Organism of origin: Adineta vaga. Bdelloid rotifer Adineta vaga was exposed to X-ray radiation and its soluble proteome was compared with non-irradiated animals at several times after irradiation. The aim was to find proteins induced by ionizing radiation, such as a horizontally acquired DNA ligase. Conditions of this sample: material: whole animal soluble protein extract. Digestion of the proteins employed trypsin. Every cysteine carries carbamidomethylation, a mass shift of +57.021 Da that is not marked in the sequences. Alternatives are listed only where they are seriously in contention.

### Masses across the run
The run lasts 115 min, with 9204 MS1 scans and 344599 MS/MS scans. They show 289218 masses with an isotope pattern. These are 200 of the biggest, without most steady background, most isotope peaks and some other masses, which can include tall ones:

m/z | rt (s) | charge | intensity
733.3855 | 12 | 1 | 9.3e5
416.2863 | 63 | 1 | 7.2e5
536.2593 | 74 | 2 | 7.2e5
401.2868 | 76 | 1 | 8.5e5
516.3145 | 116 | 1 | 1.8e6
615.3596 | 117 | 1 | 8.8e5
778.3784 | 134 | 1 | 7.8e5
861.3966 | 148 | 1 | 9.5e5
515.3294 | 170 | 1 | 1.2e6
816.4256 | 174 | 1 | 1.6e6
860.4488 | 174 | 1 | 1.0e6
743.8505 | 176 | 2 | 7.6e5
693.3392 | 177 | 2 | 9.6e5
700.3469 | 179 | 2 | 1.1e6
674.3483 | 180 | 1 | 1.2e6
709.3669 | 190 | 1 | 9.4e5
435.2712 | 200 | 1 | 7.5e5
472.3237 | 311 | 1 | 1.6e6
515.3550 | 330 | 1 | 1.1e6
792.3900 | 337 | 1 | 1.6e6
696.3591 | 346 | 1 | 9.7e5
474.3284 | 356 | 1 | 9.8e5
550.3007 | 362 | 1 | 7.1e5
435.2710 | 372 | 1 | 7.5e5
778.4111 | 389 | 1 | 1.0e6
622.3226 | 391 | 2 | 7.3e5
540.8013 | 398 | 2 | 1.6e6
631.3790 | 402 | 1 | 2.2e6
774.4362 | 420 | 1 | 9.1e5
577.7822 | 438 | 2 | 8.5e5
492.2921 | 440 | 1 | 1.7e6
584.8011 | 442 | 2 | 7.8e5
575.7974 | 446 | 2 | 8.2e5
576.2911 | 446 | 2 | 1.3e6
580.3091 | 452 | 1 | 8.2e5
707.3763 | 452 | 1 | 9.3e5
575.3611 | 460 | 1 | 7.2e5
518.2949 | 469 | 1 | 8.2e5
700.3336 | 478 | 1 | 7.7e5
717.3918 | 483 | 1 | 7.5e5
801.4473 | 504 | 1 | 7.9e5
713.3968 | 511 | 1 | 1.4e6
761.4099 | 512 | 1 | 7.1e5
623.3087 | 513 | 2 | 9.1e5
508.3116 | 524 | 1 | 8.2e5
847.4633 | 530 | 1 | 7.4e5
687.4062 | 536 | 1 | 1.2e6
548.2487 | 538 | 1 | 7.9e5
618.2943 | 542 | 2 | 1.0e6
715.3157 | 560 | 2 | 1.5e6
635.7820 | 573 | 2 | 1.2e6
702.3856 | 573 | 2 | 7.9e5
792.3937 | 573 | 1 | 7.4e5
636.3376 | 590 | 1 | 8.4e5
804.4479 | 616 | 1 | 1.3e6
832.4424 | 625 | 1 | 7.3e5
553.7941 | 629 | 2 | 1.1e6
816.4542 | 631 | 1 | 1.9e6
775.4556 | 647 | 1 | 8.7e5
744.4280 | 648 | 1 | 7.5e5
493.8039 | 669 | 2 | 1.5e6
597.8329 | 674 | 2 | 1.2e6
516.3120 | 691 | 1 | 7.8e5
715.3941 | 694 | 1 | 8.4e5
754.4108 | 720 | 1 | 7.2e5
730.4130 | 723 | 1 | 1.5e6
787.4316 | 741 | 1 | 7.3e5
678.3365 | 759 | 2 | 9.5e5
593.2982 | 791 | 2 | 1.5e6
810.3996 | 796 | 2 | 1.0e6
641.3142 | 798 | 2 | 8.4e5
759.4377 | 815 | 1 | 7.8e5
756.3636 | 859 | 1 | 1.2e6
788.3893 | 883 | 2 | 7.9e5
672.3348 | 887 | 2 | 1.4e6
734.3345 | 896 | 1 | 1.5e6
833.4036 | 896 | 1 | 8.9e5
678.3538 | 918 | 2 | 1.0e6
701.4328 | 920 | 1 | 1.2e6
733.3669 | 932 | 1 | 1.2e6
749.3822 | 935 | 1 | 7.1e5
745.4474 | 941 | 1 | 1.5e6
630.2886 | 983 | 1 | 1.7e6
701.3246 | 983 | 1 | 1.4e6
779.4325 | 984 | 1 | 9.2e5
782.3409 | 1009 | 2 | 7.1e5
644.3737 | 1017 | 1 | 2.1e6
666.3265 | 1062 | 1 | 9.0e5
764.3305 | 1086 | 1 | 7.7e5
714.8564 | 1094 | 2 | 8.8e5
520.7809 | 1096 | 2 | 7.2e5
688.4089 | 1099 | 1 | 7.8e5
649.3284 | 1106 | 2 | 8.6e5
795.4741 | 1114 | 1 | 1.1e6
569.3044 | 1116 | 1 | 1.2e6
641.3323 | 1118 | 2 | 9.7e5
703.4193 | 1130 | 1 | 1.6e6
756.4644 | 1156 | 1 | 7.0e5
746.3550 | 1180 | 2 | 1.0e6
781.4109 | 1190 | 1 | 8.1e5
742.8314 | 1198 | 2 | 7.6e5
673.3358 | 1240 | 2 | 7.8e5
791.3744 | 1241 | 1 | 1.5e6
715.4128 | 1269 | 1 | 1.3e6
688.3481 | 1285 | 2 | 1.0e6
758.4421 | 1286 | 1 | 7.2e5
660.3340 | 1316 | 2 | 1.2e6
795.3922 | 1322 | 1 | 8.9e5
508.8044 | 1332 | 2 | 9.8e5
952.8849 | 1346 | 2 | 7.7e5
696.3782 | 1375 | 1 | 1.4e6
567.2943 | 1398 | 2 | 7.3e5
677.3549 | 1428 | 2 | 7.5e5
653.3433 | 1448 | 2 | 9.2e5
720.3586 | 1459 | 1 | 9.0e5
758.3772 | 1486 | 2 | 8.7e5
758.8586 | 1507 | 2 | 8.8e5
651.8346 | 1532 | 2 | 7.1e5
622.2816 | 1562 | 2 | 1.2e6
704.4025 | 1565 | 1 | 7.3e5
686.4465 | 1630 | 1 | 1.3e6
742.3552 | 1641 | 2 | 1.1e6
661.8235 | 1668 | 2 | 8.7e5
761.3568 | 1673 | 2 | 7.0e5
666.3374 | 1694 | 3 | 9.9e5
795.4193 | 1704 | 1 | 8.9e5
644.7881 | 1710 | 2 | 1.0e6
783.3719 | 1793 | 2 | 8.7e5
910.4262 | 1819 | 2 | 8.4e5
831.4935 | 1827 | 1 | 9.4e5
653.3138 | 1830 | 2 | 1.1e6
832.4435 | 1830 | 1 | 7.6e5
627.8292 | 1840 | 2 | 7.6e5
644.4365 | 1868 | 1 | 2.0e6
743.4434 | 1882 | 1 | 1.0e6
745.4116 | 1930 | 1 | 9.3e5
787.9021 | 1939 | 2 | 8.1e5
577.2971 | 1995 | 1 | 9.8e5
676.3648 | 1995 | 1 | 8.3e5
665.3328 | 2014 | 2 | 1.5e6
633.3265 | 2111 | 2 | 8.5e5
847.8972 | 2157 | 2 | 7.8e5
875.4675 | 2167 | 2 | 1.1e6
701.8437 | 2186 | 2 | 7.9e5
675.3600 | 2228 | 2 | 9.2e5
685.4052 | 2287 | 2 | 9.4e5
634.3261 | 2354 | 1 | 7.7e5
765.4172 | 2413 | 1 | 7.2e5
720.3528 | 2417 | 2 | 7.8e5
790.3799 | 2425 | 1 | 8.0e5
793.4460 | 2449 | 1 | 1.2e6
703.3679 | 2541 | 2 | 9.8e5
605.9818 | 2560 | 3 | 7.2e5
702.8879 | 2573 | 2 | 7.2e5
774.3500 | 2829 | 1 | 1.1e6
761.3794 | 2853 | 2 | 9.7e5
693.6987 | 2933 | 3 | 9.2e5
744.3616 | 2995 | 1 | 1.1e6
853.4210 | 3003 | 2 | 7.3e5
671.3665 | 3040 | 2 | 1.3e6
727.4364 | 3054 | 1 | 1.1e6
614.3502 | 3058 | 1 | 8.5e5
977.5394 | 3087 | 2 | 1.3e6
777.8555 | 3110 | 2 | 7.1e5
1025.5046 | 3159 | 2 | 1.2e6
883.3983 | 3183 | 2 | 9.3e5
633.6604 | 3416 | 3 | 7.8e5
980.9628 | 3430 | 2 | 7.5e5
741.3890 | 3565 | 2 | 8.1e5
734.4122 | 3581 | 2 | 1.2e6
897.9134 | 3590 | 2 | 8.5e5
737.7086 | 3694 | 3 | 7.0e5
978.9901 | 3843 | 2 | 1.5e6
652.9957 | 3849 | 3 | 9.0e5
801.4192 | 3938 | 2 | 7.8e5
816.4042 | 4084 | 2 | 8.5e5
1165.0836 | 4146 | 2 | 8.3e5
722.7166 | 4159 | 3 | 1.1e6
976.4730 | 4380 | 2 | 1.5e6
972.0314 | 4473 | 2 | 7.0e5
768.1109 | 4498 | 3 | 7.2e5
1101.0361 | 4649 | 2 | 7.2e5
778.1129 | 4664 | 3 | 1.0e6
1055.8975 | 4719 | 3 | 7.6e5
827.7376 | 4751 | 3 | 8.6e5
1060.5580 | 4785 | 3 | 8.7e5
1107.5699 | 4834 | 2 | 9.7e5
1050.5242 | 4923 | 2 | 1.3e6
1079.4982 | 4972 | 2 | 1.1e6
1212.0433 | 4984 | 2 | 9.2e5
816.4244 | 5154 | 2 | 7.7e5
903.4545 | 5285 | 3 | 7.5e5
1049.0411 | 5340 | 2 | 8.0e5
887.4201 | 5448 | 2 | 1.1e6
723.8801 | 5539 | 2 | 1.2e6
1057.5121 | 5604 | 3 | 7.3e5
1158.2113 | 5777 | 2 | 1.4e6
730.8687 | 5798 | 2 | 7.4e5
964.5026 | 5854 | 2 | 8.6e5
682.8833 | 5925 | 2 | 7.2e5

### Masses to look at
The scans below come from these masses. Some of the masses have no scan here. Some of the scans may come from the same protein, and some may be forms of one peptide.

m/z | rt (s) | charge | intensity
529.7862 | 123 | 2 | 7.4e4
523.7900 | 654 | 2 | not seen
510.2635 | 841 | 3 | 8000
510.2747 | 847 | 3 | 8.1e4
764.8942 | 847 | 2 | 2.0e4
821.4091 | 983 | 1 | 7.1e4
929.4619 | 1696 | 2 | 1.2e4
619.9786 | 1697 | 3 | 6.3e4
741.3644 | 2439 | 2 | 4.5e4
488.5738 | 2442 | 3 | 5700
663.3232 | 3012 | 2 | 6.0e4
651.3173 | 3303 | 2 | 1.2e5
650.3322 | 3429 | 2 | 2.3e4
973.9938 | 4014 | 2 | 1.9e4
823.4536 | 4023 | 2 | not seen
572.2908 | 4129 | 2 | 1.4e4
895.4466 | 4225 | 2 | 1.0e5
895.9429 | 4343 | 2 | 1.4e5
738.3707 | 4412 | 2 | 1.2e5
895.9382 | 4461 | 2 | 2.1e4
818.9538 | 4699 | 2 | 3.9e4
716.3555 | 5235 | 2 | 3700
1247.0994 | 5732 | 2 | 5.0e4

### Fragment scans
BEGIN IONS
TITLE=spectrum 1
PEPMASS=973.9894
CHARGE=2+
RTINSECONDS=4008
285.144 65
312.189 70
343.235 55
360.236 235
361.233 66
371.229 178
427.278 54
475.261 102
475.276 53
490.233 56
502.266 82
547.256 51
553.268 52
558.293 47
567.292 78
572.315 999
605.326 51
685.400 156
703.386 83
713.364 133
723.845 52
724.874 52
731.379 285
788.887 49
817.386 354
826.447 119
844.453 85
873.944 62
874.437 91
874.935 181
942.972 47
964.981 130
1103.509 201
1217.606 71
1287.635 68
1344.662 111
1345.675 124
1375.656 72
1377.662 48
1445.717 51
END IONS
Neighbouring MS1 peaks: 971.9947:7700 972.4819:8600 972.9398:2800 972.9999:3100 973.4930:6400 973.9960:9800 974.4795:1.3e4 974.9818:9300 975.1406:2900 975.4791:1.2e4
Peptide call: SLIGMTGALECELPN[+0.9840]GKR 99%
Source protein: Uncharacterized protein (EDS130_LOCUS17367, A0A814KEJ4, Adineta ricciae)
Identified fragments: a4 343.235; y3 360.236; b4 371.229; y4 475.261; b5 502.266; y5 572.315; y6 685.400; b8-18 713.364; b8 731.379; y14(2+) 788.887; y15(2+) 817.386; b9-18 826.447; b9 844.453; y16(2+) 873.944; p-18(2+) 964.981; y9 1103.509; y11 1287.635; y12 1344.662; y12 M+1 1345.675; b13 1375.656; y13 1445.717

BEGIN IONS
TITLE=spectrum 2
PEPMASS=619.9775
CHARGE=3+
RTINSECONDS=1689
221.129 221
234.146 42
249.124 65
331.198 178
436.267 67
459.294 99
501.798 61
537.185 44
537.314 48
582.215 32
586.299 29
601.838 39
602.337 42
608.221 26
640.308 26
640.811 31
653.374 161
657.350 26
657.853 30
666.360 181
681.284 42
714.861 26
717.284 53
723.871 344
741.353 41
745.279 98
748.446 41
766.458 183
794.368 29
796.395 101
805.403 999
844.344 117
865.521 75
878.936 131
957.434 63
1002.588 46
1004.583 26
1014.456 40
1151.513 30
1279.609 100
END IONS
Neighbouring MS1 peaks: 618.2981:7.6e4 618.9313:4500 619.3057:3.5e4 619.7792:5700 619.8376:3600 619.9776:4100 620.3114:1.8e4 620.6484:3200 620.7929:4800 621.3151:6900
Peptide call: TFYDEEALVIGHKPSK + an aluminium ion in place of three protons (+23.958 Da) (site open) 90%
Source protein: Uncharacterized protein (EDS130_LOCUS17367, A0A814KEJ4, Adineta ricciae)
Identified fragments: a2 221.129; y2 234.146; b2 249.124; y3 331.198; internal IGHK 436.267; y4 459.294; y11(2+) 601.838; y11(2+) M+1 602.337; y6 653.374; y12-18(2+) 657.350; y12-18(2+) M+1 657.853; y12(2+) 666.360; y13-18(2+) 714.861; y13(2+) 723.871; y7-18 748.446; y7 766.458; y14-18(2+) 796.395; y14(2+) 805.403; y8 865.521; y15(2+) 878.936

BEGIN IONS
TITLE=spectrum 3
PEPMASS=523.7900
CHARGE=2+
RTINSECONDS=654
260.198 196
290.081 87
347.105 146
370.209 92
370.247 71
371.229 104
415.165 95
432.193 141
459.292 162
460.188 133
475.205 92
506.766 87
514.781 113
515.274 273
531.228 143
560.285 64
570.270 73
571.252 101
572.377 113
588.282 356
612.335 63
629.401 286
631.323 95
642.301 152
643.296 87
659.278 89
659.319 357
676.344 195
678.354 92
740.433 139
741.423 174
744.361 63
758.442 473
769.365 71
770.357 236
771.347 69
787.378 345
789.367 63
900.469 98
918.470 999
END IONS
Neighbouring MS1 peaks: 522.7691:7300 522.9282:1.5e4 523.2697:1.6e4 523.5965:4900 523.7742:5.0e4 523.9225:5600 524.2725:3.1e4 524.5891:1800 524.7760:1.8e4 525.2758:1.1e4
Peptide call: KCEGIAQLK 50%; or KCEGLAQLK 50%
Source protein: Uncharacterized protein (EDS130_LOCUS17367, A0A814KEJ4, Adineta ricciae)
Identified fragments under the best match: y2 260.198; internal CE 290.081; internal CEG 347.105; internal GIAQ 370.209; y3-18 370.247; y3-17 371.229; y4 459.292; internal CEGI 460.188; p-18(2+) 514.781; p-17(2+) 515.274; a5 560.285; b5-18 570.270; b5-17 571.252; y5 572.377; b5 588.282; y6 629.401; a6 631.323; b6-17 642.301; b6 659.319; y7-18 740.433; y7-17 741.423; y7 758.442; b7-18 769.365; b7-17 770.357; b7 787.378; b8 900.469; y8 918.470

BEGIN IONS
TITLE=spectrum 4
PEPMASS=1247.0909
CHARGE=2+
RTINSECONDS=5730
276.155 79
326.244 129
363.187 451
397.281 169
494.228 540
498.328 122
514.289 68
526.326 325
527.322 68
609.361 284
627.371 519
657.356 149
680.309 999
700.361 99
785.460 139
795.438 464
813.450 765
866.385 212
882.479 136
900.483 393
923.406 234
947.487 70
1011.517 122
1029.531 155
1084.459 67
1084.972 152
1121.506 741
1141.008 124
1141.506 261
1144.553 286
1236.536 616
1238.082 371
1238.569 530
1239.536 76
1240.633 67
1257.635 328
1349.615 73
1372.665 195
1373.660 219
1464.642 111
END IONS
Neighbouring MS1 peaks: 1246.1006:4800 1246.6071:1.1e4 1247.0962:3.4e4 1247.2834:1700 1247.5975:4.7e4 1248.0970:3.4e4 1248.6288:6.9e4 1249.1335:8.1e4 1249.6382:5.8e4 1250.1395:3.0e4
Peptide call: VLLAETWTEDVDPTGWWMSEK 95%
Source protein: Uncharacterized protein (EDS130_LOCUS17367, A0A814KEJ4, Adineta ricciae)
Identified fragments: y2 276.155; b3 326.244; y3 363.187; b4 397.281; y4 494.228; a5 498.328; b5 526.326; b6-18 609.361; b6 627.371; y5 680.309; a7 785.460; b7-18 795.438; b7 813.450; y6 866.385; y7 923.406; y18(2+) 1084.459; y9 1121.506; y19(2+) 1141.008; y19(2+) M+1 1141.506; y10 1236.536; p-18(2+) 1238.082; p-17(2+) 1238.569; b11 1257.635; b12 1372.665; b12 M+1 1373.660

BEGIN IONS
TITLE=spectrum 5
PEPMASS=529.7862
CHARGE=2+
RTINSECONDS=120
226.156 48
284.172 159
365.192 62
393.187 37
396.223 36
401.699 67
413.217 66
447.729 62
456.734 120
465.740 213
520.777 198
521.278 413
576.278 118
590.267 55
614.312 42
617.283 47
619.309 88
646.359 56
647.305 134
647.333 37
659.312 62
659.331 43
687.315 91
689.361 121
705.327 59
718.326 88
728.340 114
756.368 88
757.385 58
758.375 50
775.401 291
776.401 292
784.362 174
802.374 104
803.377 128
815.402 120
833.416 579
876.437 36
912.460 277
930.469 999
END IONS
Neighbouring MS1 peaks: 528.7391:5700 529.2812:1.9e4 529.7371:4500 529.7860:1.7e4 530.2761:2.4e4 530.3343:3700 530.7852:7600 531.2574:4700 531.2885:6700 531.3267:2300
Peptide call: KPGSLYEHK 99%
Source protein: Uncharacterized protein (EDS130_LOCUS17367, A0A814KEJ4, Adineta ricciae)
Identified fragments: b2 226.156; y2 284.172; y3 413.217; b8-18(2+) 447.729; b8(2+) 456.734; y8(2+) 465.740; p-18(2+) 520.777; p-17(2+) 521.278; y4 576.278; b6 646.359; internal PGSLYE 647.305; y5 689.361; b7-18 757.385; b7-17 758.375; b7 775.401; y6 776.401; y7-18 815.402; y7 833.416; b8 912.460; y8 930.469

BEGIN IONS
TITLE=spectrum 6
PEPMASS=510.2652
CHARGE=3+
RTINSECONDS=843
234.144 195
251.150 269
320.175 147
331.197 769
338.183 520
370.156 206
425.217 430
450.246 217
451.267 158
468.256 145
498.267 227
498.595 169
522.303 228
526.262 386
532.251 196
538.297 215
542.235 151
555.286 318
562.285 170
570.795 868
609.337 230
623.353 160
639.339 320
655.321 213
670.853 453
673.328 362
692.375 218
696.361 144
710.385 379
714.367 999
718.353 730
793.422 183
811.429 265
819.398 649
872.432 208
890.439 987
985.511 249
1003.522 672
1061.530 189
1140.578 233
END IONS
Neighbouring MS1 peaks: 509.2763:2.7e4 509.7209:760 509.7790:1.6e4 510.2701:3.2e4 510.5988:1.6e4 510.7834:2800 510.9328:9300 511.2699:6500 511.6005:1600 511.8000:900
Peptide call: TSSIHLATYSHP[+15.9949]AK 70%
Source protein: Uncharacterized protein (EDS130_LOCUS17367, A0A814KEJ4, Adineta ricciae), if the peptide is right
Identified fragments: internal IH 251.150; b6(2+) 320.175; y3 331.197; internal SIH 338.183; internal SSIH 425.217; y4-18 450.246; internal SIHL 451.267; y4 468.256; a5 498.267; b5 526.262; y5 555.286; y10-17(2+) 562.285; y10(2+) 570.795; b6 639.339; y12(2+) 670.853; b7-18 692.375; b7 710.385; y13(2+) 714.367; y6 718.353; b8-18 793.422; b8 811.429; y7 819.398; y8-18 872.432; y8 890.439; y9-18 985.511; y9 1003.522; b10 1061.530; y10 1140.578

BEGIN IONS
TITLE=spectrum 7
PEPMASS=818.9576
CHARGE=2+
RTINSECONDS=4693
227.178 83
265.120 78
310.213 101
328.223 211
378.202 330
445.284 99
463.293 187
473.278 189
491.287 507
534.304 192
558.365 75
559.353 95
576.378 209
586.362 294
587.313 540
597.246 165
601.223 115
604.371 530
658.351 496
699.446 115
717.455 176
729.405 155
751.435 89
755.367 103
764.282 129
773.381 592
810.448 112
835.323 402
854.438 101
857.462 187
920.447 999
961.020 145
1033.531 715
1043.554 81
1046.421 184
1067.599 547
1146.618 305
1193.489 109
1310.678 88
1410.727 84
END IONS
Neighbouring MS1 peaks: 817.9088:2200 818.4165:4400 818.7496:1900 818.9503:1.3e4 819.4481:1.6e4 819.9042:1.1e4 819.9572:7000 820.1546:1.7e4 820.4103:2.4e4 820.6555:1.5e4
Peptide call: LLTYLIFDAPTQGGK 99%
Source protein: a variant or close relative of Uncharacterized protein (EDS130_LOCUS17367, A0A814KEJ4, Adineta ricciae)
Identified fragments: b2 227.178; internal TY 265.120; b3-18 310.213; b3 328.223; internal LTY 378.202; a4 463.293; b4-18 473.278; b4 491.287; a5 576.378; b5-18 586.362; y6 587.313; b5 604.371; y7 658.351; b6-18 699.446; b6 717.455; y8-18 755.367; y8 773.381; y9 920.447; y10 1033.531; y11 1146.618; y13 1410.727

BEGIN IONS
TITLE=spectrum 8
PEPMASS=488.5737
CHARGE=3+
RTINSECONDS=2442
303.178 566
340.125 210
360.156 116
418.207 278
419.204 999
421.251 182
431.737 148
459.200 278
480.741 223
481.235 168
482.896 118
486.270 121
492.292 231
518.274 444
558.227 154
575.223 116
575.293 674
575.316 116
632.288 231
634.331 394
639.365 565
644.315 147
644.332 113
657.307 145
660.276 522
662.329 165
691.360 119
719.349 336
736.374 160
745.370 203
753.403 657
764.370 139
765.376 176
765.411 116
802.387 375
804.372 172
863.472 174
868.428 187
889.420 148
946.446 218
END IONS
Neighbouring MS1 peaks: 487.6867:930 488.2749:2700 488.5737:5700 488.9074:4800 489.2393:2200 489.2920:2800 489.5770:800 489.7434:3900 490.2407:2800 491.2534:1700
Peptide call: RFDVGSGLT[-18.0106]MDQR 85%
Source protein: a variant or close relative of Uncharacterized protein (EDS130_LOCUS17367, A0A814KEJ4, Adineta ricciae)
Identified fragments: y2 303.178; y3 418.207; b3 419.204; p-17(3+) 482.896; b4 518.274; b5 575.293; y5 632.288; a6 634.331; b6-18 644.315; b6 662.329; b7 719.349; y6 745.370; y7 802.387; y8 889.420; y9 946.446

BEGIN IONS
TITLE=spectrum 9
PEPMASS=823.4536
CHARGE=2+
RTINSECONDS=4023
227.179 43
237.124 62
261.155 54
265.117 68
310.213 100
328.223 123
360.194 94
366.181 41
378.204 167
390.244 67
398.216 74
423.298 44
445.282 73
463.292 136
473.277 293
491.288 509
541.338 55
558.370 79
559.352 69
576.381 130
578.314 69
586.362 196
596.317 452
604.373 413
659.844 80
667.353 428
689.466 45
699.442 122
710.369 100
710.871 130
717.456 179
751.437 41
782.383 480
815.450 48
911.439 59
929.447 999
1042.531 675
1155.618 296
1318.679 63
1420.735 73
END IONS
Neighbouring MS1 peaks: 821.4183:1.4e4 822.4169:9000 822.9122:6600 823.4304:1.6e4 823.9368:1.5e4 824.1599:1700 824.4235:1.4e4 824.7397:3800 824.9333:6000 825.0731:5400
Peptide call: LLTYLIFDAPTHGGK 99%
Source protein: Uncharacterized protein (EDS130_LOCUS17367, A0A814KEJ4, Adineta ricciae)
Identified fragments: b2 227.179; internal TY-28 237.124; y3 261.155; internal TY 265.117; b3-18 310.213; b3 328.223; internal LTY-18 360.194; internal LTY 378.204; y4 398.216; a4 463.292; b4-18 473.277; b4 491.288; a5 576.381; y11(2+) 578.314; b5-18 586.362; y6 596.317; b5 604.373; y12(2+) 659.844; y7 667.353; b6-18 699.442; y13(2+) 710.369; y13(2+) M+1 710.871; b6 717.456; y8 782.383; y9-18 911.439; y9 929.447; y10 1042.531; y11 1155.618; y12 1318.679

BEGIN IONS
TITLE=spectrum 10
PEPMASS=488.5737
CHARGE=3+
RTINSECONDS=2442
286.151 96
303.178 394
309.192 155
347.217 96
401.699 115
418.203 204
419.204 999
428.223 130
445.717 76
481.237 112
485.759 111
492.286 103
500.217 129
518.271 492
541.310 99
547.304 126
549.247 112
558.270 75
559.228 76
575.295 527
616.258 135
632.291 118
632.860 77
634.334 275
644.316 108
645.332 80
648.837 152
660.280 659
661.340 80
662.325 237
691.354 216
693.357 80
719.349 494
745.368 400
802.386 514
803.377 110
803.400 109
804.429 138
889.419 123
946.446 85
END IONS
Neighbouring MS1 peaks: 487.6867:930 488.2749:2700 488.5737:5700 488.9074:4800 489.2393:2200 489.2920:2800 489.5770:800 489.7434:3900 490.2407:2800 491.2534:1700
Same precursor as scan 8 and at about the same time. Shared peaks include scan 8's b7, y2, y3, y5, y6, y7, y8 and y9.
Peptide call: RFDVGSGLT[-18.0106]MDQR 90%
Source protein: a variant or close relative of Uncharacterized protein (EDS130_LOCUS17367, A0A814KEJ4, Adineta ricciae)
Identified fragments: y2-17 286.151; y2 303.178; y7(2+) 401.699; y3 418.203; b3 419.204; b4 518.271; y4 549.247; b5-17 558.270; b5 575.295; y5 632.291; a6 634.334; b6-18 644.316; b6 662.325; a7 691.354; b7 719.349; y6 745.368; y7 802.386; y8 889.419; y9 946.446

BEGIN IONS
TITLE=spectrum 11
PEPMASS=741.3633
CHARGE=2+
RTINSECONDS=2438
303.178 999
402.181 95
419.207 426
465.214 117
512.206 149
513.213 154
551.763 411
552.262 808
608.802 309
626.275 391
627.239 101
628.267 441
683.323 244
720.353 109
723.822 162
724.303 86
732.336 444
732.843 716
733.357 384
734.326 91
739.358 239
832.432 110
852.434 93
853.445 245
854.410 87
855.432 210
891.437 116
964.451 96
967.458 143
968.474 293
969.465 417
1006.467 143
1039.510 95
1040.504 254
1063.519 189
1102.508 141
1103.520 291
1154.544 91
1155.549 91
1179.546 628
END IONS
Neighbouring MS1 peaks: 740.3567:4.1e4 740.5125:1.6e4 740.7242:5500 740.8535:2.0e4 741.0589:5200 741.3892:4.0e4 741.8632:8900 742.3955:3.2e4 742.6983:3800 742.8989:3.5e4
Compared with scan 8, this peptide measures about 18.01 Da heavier. The peaks in common include scan 8's b3 and y2. Moved by the same mass: scan 8's y9 to 964.451.
Peptide call: RFDVGSGLTMDQR 90%
Source protein: a variant or close relative of Uncharacterized protein (EDS130_LOCUS17367, A0A814KEJ4, Adineta ricciae)
Identified fragments: y2 303.178; b3-17 402.181; b3 419.207; p-17(2+) 732.843; b8 832.432; y9 964.451; y10 1063.519; b11 1179.546
Probably co-isolated: DPNNADLLYCQR, 2+, precursor 739.84. Ions: b5 512.206; y4 626.275; b6 627.239; y5 739.358

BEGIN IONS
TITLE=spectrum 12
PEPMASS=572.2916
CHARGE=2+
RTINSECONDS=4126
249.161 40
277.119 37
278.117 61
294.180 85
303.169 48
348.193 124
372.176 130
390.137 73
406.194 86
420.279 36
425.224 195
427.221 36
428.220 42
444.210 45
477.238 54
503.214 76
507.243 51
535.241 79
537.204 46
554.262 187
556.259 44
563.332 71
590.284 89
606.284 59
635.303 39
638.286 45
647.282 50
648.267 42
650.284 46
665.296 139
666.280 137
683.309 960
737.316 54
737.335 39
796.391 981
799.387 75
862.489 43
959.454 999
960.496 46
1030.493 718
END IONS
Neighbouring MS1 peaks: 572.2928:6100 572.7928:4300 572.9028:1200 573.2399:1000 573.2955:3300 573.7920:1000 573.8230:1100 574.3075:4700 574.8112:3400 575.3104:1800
Peptide call: LAYLEEMFK 99%
Source protein: Uncharacterized protein (EDS130_LOCUS17367, A0A814KEJ4, Adineta ricciae)
Identified fragments: y2 294.180; b3 348.193; internal LEE 372.176; internal YLE 406.194; y3 425.224; internal AYLE 477.238; internal LEEM 503.214; y8-17(2+) 507.243; internal YLEE 535.241; internal EEMF 537.204; y4 554.262; y5-18 665.296; y5-17 666.280; y5 683.309; y6 796.391; y7 959.454; y8 1030.493

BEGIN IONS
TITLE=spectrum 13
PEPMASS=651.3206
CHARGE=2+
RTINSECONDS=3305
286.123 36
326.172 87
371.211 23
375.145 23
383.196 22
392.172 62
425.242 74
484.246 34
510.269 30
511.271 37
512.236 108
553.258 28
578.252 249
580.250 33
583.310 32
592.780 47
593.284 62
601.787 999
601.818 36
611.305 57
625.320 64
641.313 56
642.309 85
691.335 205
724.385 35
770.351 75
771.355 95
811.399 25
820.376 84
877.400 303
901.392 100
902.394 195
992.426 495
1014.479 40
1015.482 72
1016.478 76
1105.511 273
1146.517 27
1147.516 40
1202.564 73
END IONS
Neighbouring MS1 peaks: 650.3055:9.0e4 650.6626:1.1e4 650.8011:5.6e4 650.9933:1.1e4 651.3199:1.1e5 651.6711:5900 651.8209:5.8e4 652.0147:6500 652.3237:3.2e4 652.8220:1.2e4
Peptide call: VPLDGEIWCGR 99%
Source protein: Uncharacterized protein (EDS130_LOCUS17367, A0A814KEJ4, Adineta ricciae)
Identified fragments: internal PLD 326.172; y3-17 375.145; internal PLDG 383.196; y3 392.172; b4 425.242; internal PLDGE 512.236; y9(2+) 553.258; y4 578.252; a6 583.310; y10-18(2+) 592.780; y10-18(2+) M+1 593.284; y10(2+) 601.787; b6 611.305; internal PLDGEI 625.320; p-18(2+) 642.309; y5 691.335; b7 724.385; y6 820.376; y7 877.400; y8 992.426; y9 1105.511; y10 1202.564
Probably co-isolated: GPMIMEMATYR, 2+, precursor 650.30. Ions: b3 286.123; y4 510.269; y5 641.313; y6 770.351; y7 901.392; y8 1014.479

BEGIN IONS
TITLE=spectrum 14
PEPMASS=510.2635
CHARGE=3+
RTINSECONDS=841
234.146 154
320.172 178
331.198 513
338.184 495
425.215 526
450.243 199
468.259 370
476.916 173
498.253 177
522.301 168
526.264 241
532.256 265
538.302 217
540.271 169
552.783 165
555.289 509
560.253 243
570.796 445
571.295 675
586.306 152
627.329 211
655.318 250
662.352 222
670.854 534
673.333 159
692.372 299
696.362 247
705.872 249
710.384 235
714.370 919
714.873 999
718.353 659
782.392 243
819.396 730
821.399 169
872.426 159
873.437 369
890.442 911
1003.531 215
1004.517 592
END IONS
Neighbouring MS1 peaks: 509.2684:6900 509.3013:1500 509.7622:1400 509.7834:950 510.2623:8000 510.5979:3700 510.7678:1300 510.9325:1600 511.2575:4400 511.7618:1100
Peptide call: TSSIHLATYSHP[+15.9949]AK 70%
Source protein: Uncharacterized protein (EDS130_LOCUS17367, A0A814KEJ4, Adineta ricciae), if the peptide is right
Identified fragments: internal SIH-18 320.172; y3 331.198; internal SIH 338.184; internal SSIH 425.215; y4 468.259; b5 526.264; y5 555.289; y10(2+) 570.796; y11(2+) 627.329; y12(2+) 670.854; b7-18 692.372; b7 710.384; y13(2+) 714.370; y13(2+) M+1 714.873; y6 718.353; y7 819.396; y8-18 872.426; y8 890.442; y9 1003.531

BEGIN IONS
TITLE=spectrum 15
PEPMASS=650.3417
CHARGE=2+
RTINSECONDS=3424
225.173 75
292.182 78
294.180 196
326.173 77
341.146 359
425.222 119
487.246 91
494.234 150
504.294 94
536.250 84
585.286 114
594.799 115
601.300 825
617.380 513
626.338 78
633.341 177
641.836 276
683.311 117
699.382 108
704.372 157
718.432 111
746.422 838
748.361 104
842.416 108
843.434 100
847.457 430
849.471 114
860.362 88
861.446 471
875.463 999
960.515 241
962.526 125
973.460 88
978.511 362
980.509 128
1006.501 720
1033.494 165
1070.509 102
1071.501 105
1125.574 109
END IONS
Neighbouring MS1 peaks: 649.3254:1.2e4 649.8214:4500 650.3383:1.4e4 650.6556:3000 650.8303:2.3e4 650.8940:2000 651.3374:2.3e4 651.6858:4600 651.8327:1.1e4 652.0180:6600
Compared with scan 12, the neutral mass is about 156.10 Da heavier. Shared peaks include scan 12's y2, y3 and y5. Moved by the same mass: that scan's b3 to 504.294 (b4 here).
Peptide call: RLAYLEEMFK 98%
Source protein: Uncharacterized protein (EDS130_LOCUS17367, A0A814KEJ4, Adineta ricciae)
Identified fragments: y2 294.180; y3 425.222; b4 504.294; y4-18 536.250; b5 617.380; p-17(2+) 641.836; y5 683.311; b6 746.422; b7 875.463; a8 978.511; b8 1006.501; y9-18 1125.574

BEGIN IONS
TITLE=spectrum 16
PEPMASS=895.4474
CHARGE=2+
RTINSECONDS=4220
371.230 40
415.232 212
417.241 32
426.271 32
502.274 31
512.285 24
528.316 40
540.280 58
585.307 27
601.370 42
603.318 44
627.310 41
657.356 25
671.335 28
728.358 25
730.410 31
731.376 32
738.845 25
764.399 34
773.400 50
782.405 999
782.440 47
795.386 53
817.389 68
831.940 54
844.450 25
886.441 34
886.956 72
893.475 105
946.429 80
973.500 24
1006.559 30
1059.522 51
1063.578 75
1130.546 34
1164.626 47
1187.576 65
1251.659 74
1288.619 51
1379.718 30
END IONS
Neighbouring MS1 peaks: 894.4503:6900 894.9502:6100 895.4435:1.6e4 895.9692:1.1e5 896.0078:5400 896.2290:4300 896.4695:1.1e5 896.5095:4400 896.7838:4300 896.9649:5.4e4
Against scan 1, the neutral mass is about 157.08 Da lighter. Recurring here: that scan's b4, b5, b8 and b9. Moved by the same mass: that scan's y5 to 415.232 (y4 here), y6 to 528.316 (y5 here), y9 to 946.429 (y8 here), y11 to 1130.546 (y10 here), y12 to 1187.576 (y11 here).
Peptide call: SLIGMTGALECELPNGK 99%
Source protein: Uncharacterized protein (EDS130_LOCUS17367, A0A814KEJ4, Adineta ricciae)
Identified fragments: b4 371.230; y4 415.232; b5 502.274; y5 528.316; b6-18 585.307; b6 603.318; y6 657.356; b8 731.376; y14(2+) 738.845; y15(2+) 795.386; y7 817.389; b9 844.450; p-18(2+) 886.441; y8 946.429; b10 973.500; y9 1059.522; y10 1130.546; y11 1187.576; y12 1288.619
Probably co-isolated: AGVPSGASTGIYEALELR, 2+, precursor 895.97. Ions: b7 540.280; y5 601.370; b8 627.310; b9 728.358; y6 730.410; y7 893.475; y8 1006.559; y9 1063.578; y10 1164.626; y11 1251.659; y13 1379.718

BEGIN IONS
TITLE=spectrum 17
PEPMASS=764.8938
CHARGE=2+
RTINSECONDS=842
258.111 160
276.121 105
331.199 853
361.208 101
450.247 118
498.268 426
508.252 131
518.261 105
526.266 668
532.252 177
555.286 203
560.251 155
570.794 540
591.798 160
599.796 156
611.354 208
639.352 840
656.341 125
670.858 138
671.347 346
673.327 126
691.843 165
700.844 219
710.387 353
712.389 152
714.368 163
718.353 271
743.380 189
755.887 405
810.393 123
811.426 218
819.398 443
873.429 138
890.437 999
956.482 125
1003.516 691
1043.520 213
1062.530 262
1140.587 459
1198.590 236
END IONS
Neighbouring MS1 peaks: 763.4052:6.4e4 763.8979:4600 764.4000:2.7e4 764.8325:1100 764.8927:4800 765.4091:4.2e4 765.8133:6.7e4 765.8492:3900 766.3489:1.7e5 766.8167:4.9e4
Peptide call: TSSIHLATYSHP[+15.9949]AK 75%
Source protein: Uncharacterized protein (EDS130_LOCUS17367, A0A814KEJ4, Adineta ricciae), if the peptide is right
Identified fragments: b3-18 258.111; b3 276.121; y3 331.199; y4-18 450.247; a5 498.268; b5-18 508.252; b5 526.266; y5 555.286; y10(2+) 570.794; b11(2+) 599.796; a6 611.354; b6 639.352; y12(2+) 670.858; b13(2+) 691.843; b7 710.387; y13(2+) 714.368; y6 718.353; p-18(2+) 755.887; b8 811.426; y7 819.398; y8 890.437; b9-18 956.482; y9 1003.516; b10-18 1043.520; y10 1140.587; b11 1198.590

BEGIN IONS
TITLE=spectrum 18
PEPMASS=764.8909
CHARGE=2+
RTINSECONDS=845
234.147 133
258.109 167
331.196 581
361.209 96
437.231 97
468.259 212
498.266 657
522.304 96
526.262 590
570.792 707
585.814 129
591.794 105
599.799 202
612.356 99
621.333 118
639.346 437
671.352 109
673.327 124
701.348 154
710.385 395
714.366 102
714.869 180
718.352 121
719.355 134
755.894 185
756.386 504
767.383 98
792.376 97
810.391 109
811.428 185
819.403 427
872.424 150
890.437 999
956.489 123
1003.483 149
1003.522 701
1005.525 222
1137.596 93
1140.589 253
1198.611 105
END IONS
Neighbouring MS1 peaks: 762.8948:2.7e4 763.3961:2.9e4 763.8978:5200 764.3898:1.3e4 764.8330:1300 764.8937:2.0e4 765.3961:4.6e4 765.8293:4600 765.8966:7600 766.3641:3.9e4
Peptide call: TSSIHLATYSHP[+15.9949]AK 70%
Source protein: Uncharacterized protein (EDS130_LOCUS17367, A0A814KEJ4, Adineta ricciae), if the peptide is right
Identified fragments: b3-18 258.109; y3 331.196; y4 468.259; a5 498.266; b5 526.262; y10(2+) 570.792; b11(2+) 599.799; b6-18 621.333; b6 639.346; b7 710.385; y13(2+) 714.366; y6 718.352; p-18(2+) 755.894; p-17(2+) 756.386; b8 811.428; y7 819.403; y8-18 872.424; y8 890.437; b9-18 956.489; y9 1003.522; y10 1140.589

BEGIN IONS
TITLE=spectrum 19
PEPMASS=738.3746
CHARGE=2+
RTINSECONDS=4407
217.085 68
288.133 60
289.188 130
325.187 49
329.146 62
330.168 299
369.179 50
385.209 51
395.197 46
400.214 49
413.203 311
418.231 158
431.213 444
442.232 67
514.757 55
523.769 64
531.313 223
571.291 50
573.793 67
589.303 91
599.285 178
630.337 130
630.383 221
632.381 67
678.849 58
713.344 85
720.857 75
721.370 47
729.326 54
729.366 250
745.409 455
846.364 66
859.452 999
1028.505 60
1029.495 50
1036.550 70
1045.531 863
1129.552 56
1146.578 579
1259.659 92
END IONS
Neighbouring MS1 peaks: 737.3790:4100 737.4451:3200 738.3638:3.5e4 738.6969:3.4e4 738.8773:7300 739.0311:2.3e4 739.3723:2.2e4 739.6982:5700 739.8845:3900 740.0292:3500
Peptide call: TDLTWNDVLEAAK 99%
Source protein: a variant or close relative of Uncharacterized protein (EDS130_LOCUS17367, A0A814KEJ4, Adineta ricciae)
Identified fragments: b2 217.085; internal TW 288.133; y3 289.188; internal NDV 329.146; b3 330.168; internal LEAA 385.209; b4-18 413.203; y4 418.231; b4 431.213; internal NDVL 442.232; y9-17(2+) 514.757; y5 531.313; y10(2+) 573.793; b5-18 599.285; y11(2+) 630.337; y6 630.383; y12-18(2+) 678.849; p-18(2+) 729.366; y7 745.409; b7 846.364; y8 859.452; y9-17 1028.505; y9 1045.531; y10-17 1129.552; y10 1146.578; y11 1259.659

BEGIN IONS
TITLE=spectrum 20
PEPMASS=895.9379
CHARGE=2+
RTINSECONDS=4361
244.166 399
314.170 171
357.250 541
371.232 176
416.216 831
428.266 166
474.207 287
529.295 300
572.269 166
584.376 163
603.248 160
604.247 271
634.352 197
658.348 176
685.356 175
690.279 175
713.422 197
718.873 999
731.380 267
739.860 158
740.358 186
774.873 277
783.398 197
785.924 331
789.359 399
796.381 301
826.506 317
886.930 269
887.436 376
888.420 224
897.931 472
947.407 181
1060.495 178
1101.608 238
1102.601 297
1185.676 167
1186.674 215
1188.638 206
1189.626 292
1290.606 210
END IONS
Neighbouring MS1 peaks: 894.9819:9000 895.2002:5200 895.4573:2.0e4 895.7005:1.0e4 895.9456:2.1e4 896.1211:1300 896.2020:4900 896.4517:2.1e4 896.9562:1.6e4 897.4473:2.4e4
Peptide call: SLIGMTGALECELPN[+0.9840]GK 25%
Source protein: Uncharacterized protein (EDS130_LOCUS17367, A0A814KEJ4, Adineta ricciae), if the peptide is right
Identified fragments: internal ALE 314.170; b4 371.232; y4 416.216; y8(2+) 474.207; y5 529.295; y6 658.348; b8 731.380; p-18(2+) 886.930; p-17(2+) 887.436; y8 947.407; y9 1060.495

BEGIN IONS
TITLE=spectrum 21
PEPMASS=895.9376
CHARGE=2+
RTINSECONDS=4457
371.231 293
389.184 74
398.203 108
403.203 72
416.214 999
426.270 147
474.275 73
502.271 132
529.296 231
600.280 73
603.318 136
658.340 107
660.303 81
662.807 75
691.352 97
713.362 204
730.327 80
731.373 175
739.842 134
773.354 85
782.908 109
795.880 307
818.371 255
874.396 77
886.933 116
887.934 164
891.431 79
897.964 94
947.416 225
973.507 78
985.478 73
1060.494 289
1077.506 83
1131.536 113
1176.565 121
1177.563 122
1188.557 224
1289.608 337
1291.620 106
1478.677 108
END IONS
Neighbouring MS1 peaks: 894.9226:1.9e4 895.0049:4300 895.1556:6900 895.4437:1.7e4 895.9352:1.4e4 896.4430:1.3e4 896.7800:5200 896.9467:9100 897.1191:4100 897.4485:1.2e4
Against scan 16, the neutral mass is about 0.98 Da heavier. Shared peaks include that scan's b4, b5, b6, b8 and b10. Moved by the same mass: that scan's y4 to 416.214, y5 to 529.296, y6 to 658.340, y7 to 818.371, y8 to 947.416.
Peptide call: SLIGMTGALECELPN[+0.9840]GK 95%
Source protein: Uncharacterized protein (EDS130_LOCUS17367, A0A814KEJ4, Adineta ricciae)
Identified fragments: b4 371.231; y4-18 398.203; internal IGMT 403.203; y4 416.214; a5 474.275; b5 502.271; y5 529.296; b6 603.318; y6 658.340; b8-18 713.362; y14-18(2+) 730.327; b8 731.373; y15(2+) 795.880; y7 818.371; p-18(2+) 886.933; y8 947.416; b10 973.507; y9 1060.494; y10 1131.536; y11 1188.557; y12 1289.608

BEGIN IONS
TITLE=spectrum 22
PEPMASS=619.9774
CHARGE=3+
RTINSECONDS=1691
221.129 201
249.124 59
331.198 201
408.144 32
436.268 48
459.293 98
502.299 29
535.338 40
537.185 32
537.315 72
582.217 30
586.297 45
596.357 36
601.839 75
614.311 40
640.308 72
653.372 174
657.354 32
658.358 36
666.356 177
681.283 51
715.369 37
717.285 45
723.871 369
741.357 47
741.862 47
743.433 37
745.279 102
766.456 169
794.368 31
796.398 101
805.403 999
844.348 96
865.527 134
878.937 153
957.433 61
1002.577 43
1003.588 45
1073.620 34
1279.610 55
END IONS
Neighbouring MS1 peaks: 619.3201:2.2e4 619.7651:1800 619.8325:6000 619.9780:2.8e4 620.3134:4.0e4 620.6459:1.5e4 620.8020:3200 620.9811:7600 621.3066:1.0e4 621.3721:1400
The same neutral mass and time as scan 2, whose y6, y7, y8, y11(2+), y12(2+), y13(2+), y14(2+) and y15(2+) recur. So this is probably the same peptide, though this scan can't settle it alone.
Peptide call: unassigned

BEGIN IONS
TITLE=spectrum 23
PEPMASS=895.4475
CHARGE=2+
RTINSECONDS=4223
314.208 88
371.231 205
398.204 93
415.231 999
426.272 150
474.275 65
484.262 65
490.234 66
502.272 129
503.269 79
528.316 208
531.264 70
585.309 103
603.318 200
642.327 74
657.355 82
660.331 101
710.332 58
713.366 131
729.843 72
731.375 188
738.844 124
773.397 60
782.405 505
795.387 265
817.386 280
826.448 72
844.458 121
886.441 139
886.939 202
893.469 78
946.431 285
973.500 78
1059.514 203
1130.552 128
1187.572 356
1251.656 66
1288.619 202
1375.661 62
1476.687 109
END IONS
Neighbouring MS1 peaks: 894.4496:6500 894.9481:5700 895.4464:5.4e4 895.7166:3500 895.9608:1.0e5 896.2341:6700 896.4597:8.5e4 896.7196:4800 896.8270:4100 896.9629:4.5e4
The same precursor as scan 16 and at about the same time. Recurring here: scan 16's y7, y8, y9, y10, y11, y12, y14(2+) and y15(2+).
Peptide call: SLIGMTGALECELPNGK 99%
Source protein: Uncharacterized protein (EDS130_LOCUS17367, A0A814KEJ4, Adineta ricciae)
Identified fragments: b3 314.208; b4 371.231; y4-17 398.204; y4 415.231; a5 474.275; b5-18 484.262; b5 502.272; y5 528.316; b6-18 585.309; b6 603.318; b7-18 642.327; y6 657.355; b7 660.331; y13(2+) 710.332; b8-18 713.366; y14-18(2+) 729.843; b8 731.375; y14(2+) 738.844; y15(2+) 795.387; y7 817.386; b9-18 826.448; b9 844.458; p-18(2+) 886.441; p-17(2+) 886.939; y8 946.431; b10 973.500; y9 1059.514; y10 1130.552; y11 1187.572; y12 1288.619; b13 1375.661; y14 1476.687

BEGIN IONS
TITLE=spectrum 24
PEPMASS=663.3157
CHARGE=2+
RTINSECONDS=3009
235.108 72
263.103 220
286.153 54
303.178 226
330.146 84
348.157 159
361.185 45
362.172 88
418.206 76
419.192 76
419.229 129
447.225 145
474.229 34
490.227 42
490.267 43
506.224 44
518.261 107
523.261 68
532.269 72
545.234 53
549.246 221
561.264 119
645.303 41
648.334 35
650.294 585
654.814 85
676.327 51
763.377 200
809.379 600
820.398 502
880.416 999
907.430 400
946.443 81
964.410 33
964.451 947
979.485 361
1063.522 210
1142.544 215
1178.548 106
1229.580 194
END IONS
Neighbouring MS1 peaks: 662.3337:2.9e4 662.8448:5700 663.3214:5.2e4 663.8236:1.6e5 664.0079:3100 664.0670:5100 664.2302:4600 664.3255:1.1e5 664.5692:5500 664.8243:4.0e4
Against scan 11, the neutral mass is about 156.10 Da lighter. The peaks in common include scan 11's y2, y9 and y10. Moved by the same mass: scan 11's b8 to 676.327 (b7 here).
Peptide call: FDVGSGLTMDQR 99%
Source protein: a variant or close relative of Uncharacterized protein (EDS130_LOCUS17367, A0A814KEJ4, Adineta ricciae)
Identified fragments: a2 235.108; b2 263.103; y2-17 286.153; y2 303.178; b3 362.172; y3 418.206; b4 419.192; b5 506.224; y10-18(2+) 523.261; y10(2+) 532.269; b6-18 545.234; y4 549.246; a7 648.334; y5 650.294; b7 676.327; y6 763.377; y7 820.398; y8 907.430; y9-18 946.443; y9 964.451; y10 1063.522; y11 1178.548

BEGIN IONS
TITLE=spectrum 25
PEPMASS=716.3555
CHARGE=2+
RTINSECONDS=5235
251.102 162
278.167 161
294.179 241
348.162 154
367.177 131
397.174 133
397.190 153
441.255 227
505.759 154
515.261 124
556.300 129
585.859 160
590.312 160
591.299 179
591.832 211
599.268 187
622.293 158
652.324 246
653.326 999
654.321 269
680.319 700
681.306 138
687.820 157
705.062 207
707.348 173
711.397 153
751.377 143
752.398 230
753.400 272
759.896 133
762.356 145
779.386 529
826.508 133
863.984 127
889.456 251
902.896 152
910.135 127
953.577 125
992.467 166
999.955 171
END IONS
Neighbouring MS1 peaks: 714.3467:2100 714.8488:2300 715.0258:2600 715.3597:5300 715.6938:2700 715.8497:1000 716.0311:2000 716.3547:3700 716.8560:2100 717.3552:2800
Peptide call: [-17.0265]-QGNLFHVPDFFK 90%
Source protein: a variant or close relative of Uncharacterized protein (EDS130_LOCUS17367, A0A814KEJ4, Adineta ricciae)
Identified fragments: y2 294.179; y3 441.255; y11-17(2+) 652.324; y5 653.326; b6 680.319; p-18(2+) 707.348; y6 752.398; b7-17 762.356; b7 779.386; y7 889.456

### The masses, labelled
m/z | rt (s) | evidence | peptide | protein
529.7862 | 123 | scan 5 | KPGSLYEHK | Uncharacterized protein (A0A814KEJ4)
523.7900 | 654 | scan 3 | KCEGIAQLK (I or L uncertain) | Uncharacterized protein (A0A814KEJ4)
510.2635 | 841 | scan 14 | TSSIHLATYSHP[+15.9949]AK (uncertain) | Uncharacterized protein (A0A814KEJ4), if the peptide is right
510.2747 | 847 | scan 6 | TSSIHLATYSHP[+15.9949]AK (uncertain) | Uncharacterized protein (A0A814KEJ4), if the peptide is right
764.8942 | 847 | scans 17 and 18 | TSSIHLATYSHP[+15.9949]AK (uncertain) | Uncharacterized protein (A0A814KEJ4), if the peptide is right
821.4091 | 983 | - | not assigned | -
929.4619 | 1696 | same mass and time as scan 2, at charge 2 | TFYDEEALVIGHKPSK and an aluminium ion in place of three protons (+23.958 Da), position not fixed by the fragments | Uncharacterized protein (A0A814KEJ4)
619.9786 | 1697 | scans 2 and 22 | TFYDEEALVIGHKPSK, carrying an aluminium ion in place of three protons (+23.958 Da) at an undetermined site | Uncharacterized protein (A0A814KEJ4)
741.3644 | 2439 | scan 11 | RFDVGSGLTMDQR | a variant or close relative of Uncharacterized protein (A0A814KEJ4)
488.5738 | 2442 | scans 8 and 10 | RFDVGSGLT[-18.0106]MDQR | a variant or close relative of Uncharacterized protein (A0A814KEJ4)
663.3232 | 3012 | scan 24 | FDVGSGLTMDQR | a variant or close relative of Uncharacterized protein (A0A814KEJ4)
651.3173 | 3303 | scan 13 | VPLDGEIWCGR | Uncharacterized protein (A0A814KEJ4)
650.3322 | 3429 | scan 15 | RLAYLEEMFK | Uncharacterized protein (A0A814KEJ4)
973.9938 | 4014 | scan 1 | SLIGMTGALECELPN[+0.9840]GKR | Uncharacterized protein (A0A814KEJ4)
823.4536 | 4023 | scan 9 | LLTYLIFDAPTHGGK | Uncharacterized protein (A0A814KEJ4)
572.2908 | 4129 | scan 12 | LAYLEEMFK | Uncharacterized protein (A0A814KEJ4)
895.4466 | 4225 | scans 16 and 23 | SLIGMTGALECELPNGK | Uncharacterized protein (A0A814KEJ4)
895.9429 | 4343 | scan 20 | SLIGMTGALECELPN[+0.9840]GK (only a guess) | Uncharacterized protein (A0A814KEJ4), if the peptide is right
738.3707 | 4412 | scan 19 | TDLTWNDVLEAAK | a variant or close relative of Uncharacterized protein (A0A814KEJ4)
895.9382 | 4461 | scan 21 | SLIGMTGALECELPN[+0.9840]GK | Uncharacterized protein (A0A814KEJ4)
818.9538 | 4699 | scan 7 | LLTYLIFDAPTQGGK | a variant or close relative of Uncharacterized protein (A0A814KEJ4)
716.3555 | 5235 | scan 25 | [-17.0265]-QGNLFHVPDFFK | a variant or close relative of Uncharacterized protein (A0A814KEJ4)
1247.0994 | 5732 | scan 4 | VLLAETWTEDVDPTGWWMSEK | Uncharacterized protein (A0A814KEJ4)

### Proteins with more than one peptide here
- Scans 1, 2, 3, 4, 5, 7, 8, 9, 10, 11, 12, 13, 15, 16, 19, 21, 23, 24 and 25: 15 peptides of Uncharacterized protein (EDS130_LOCUS17367, A0A814KEJ4, Adineta ricciae) or of its close relatives. Scans 6, 14, 17, 18 and 20 may belong here too.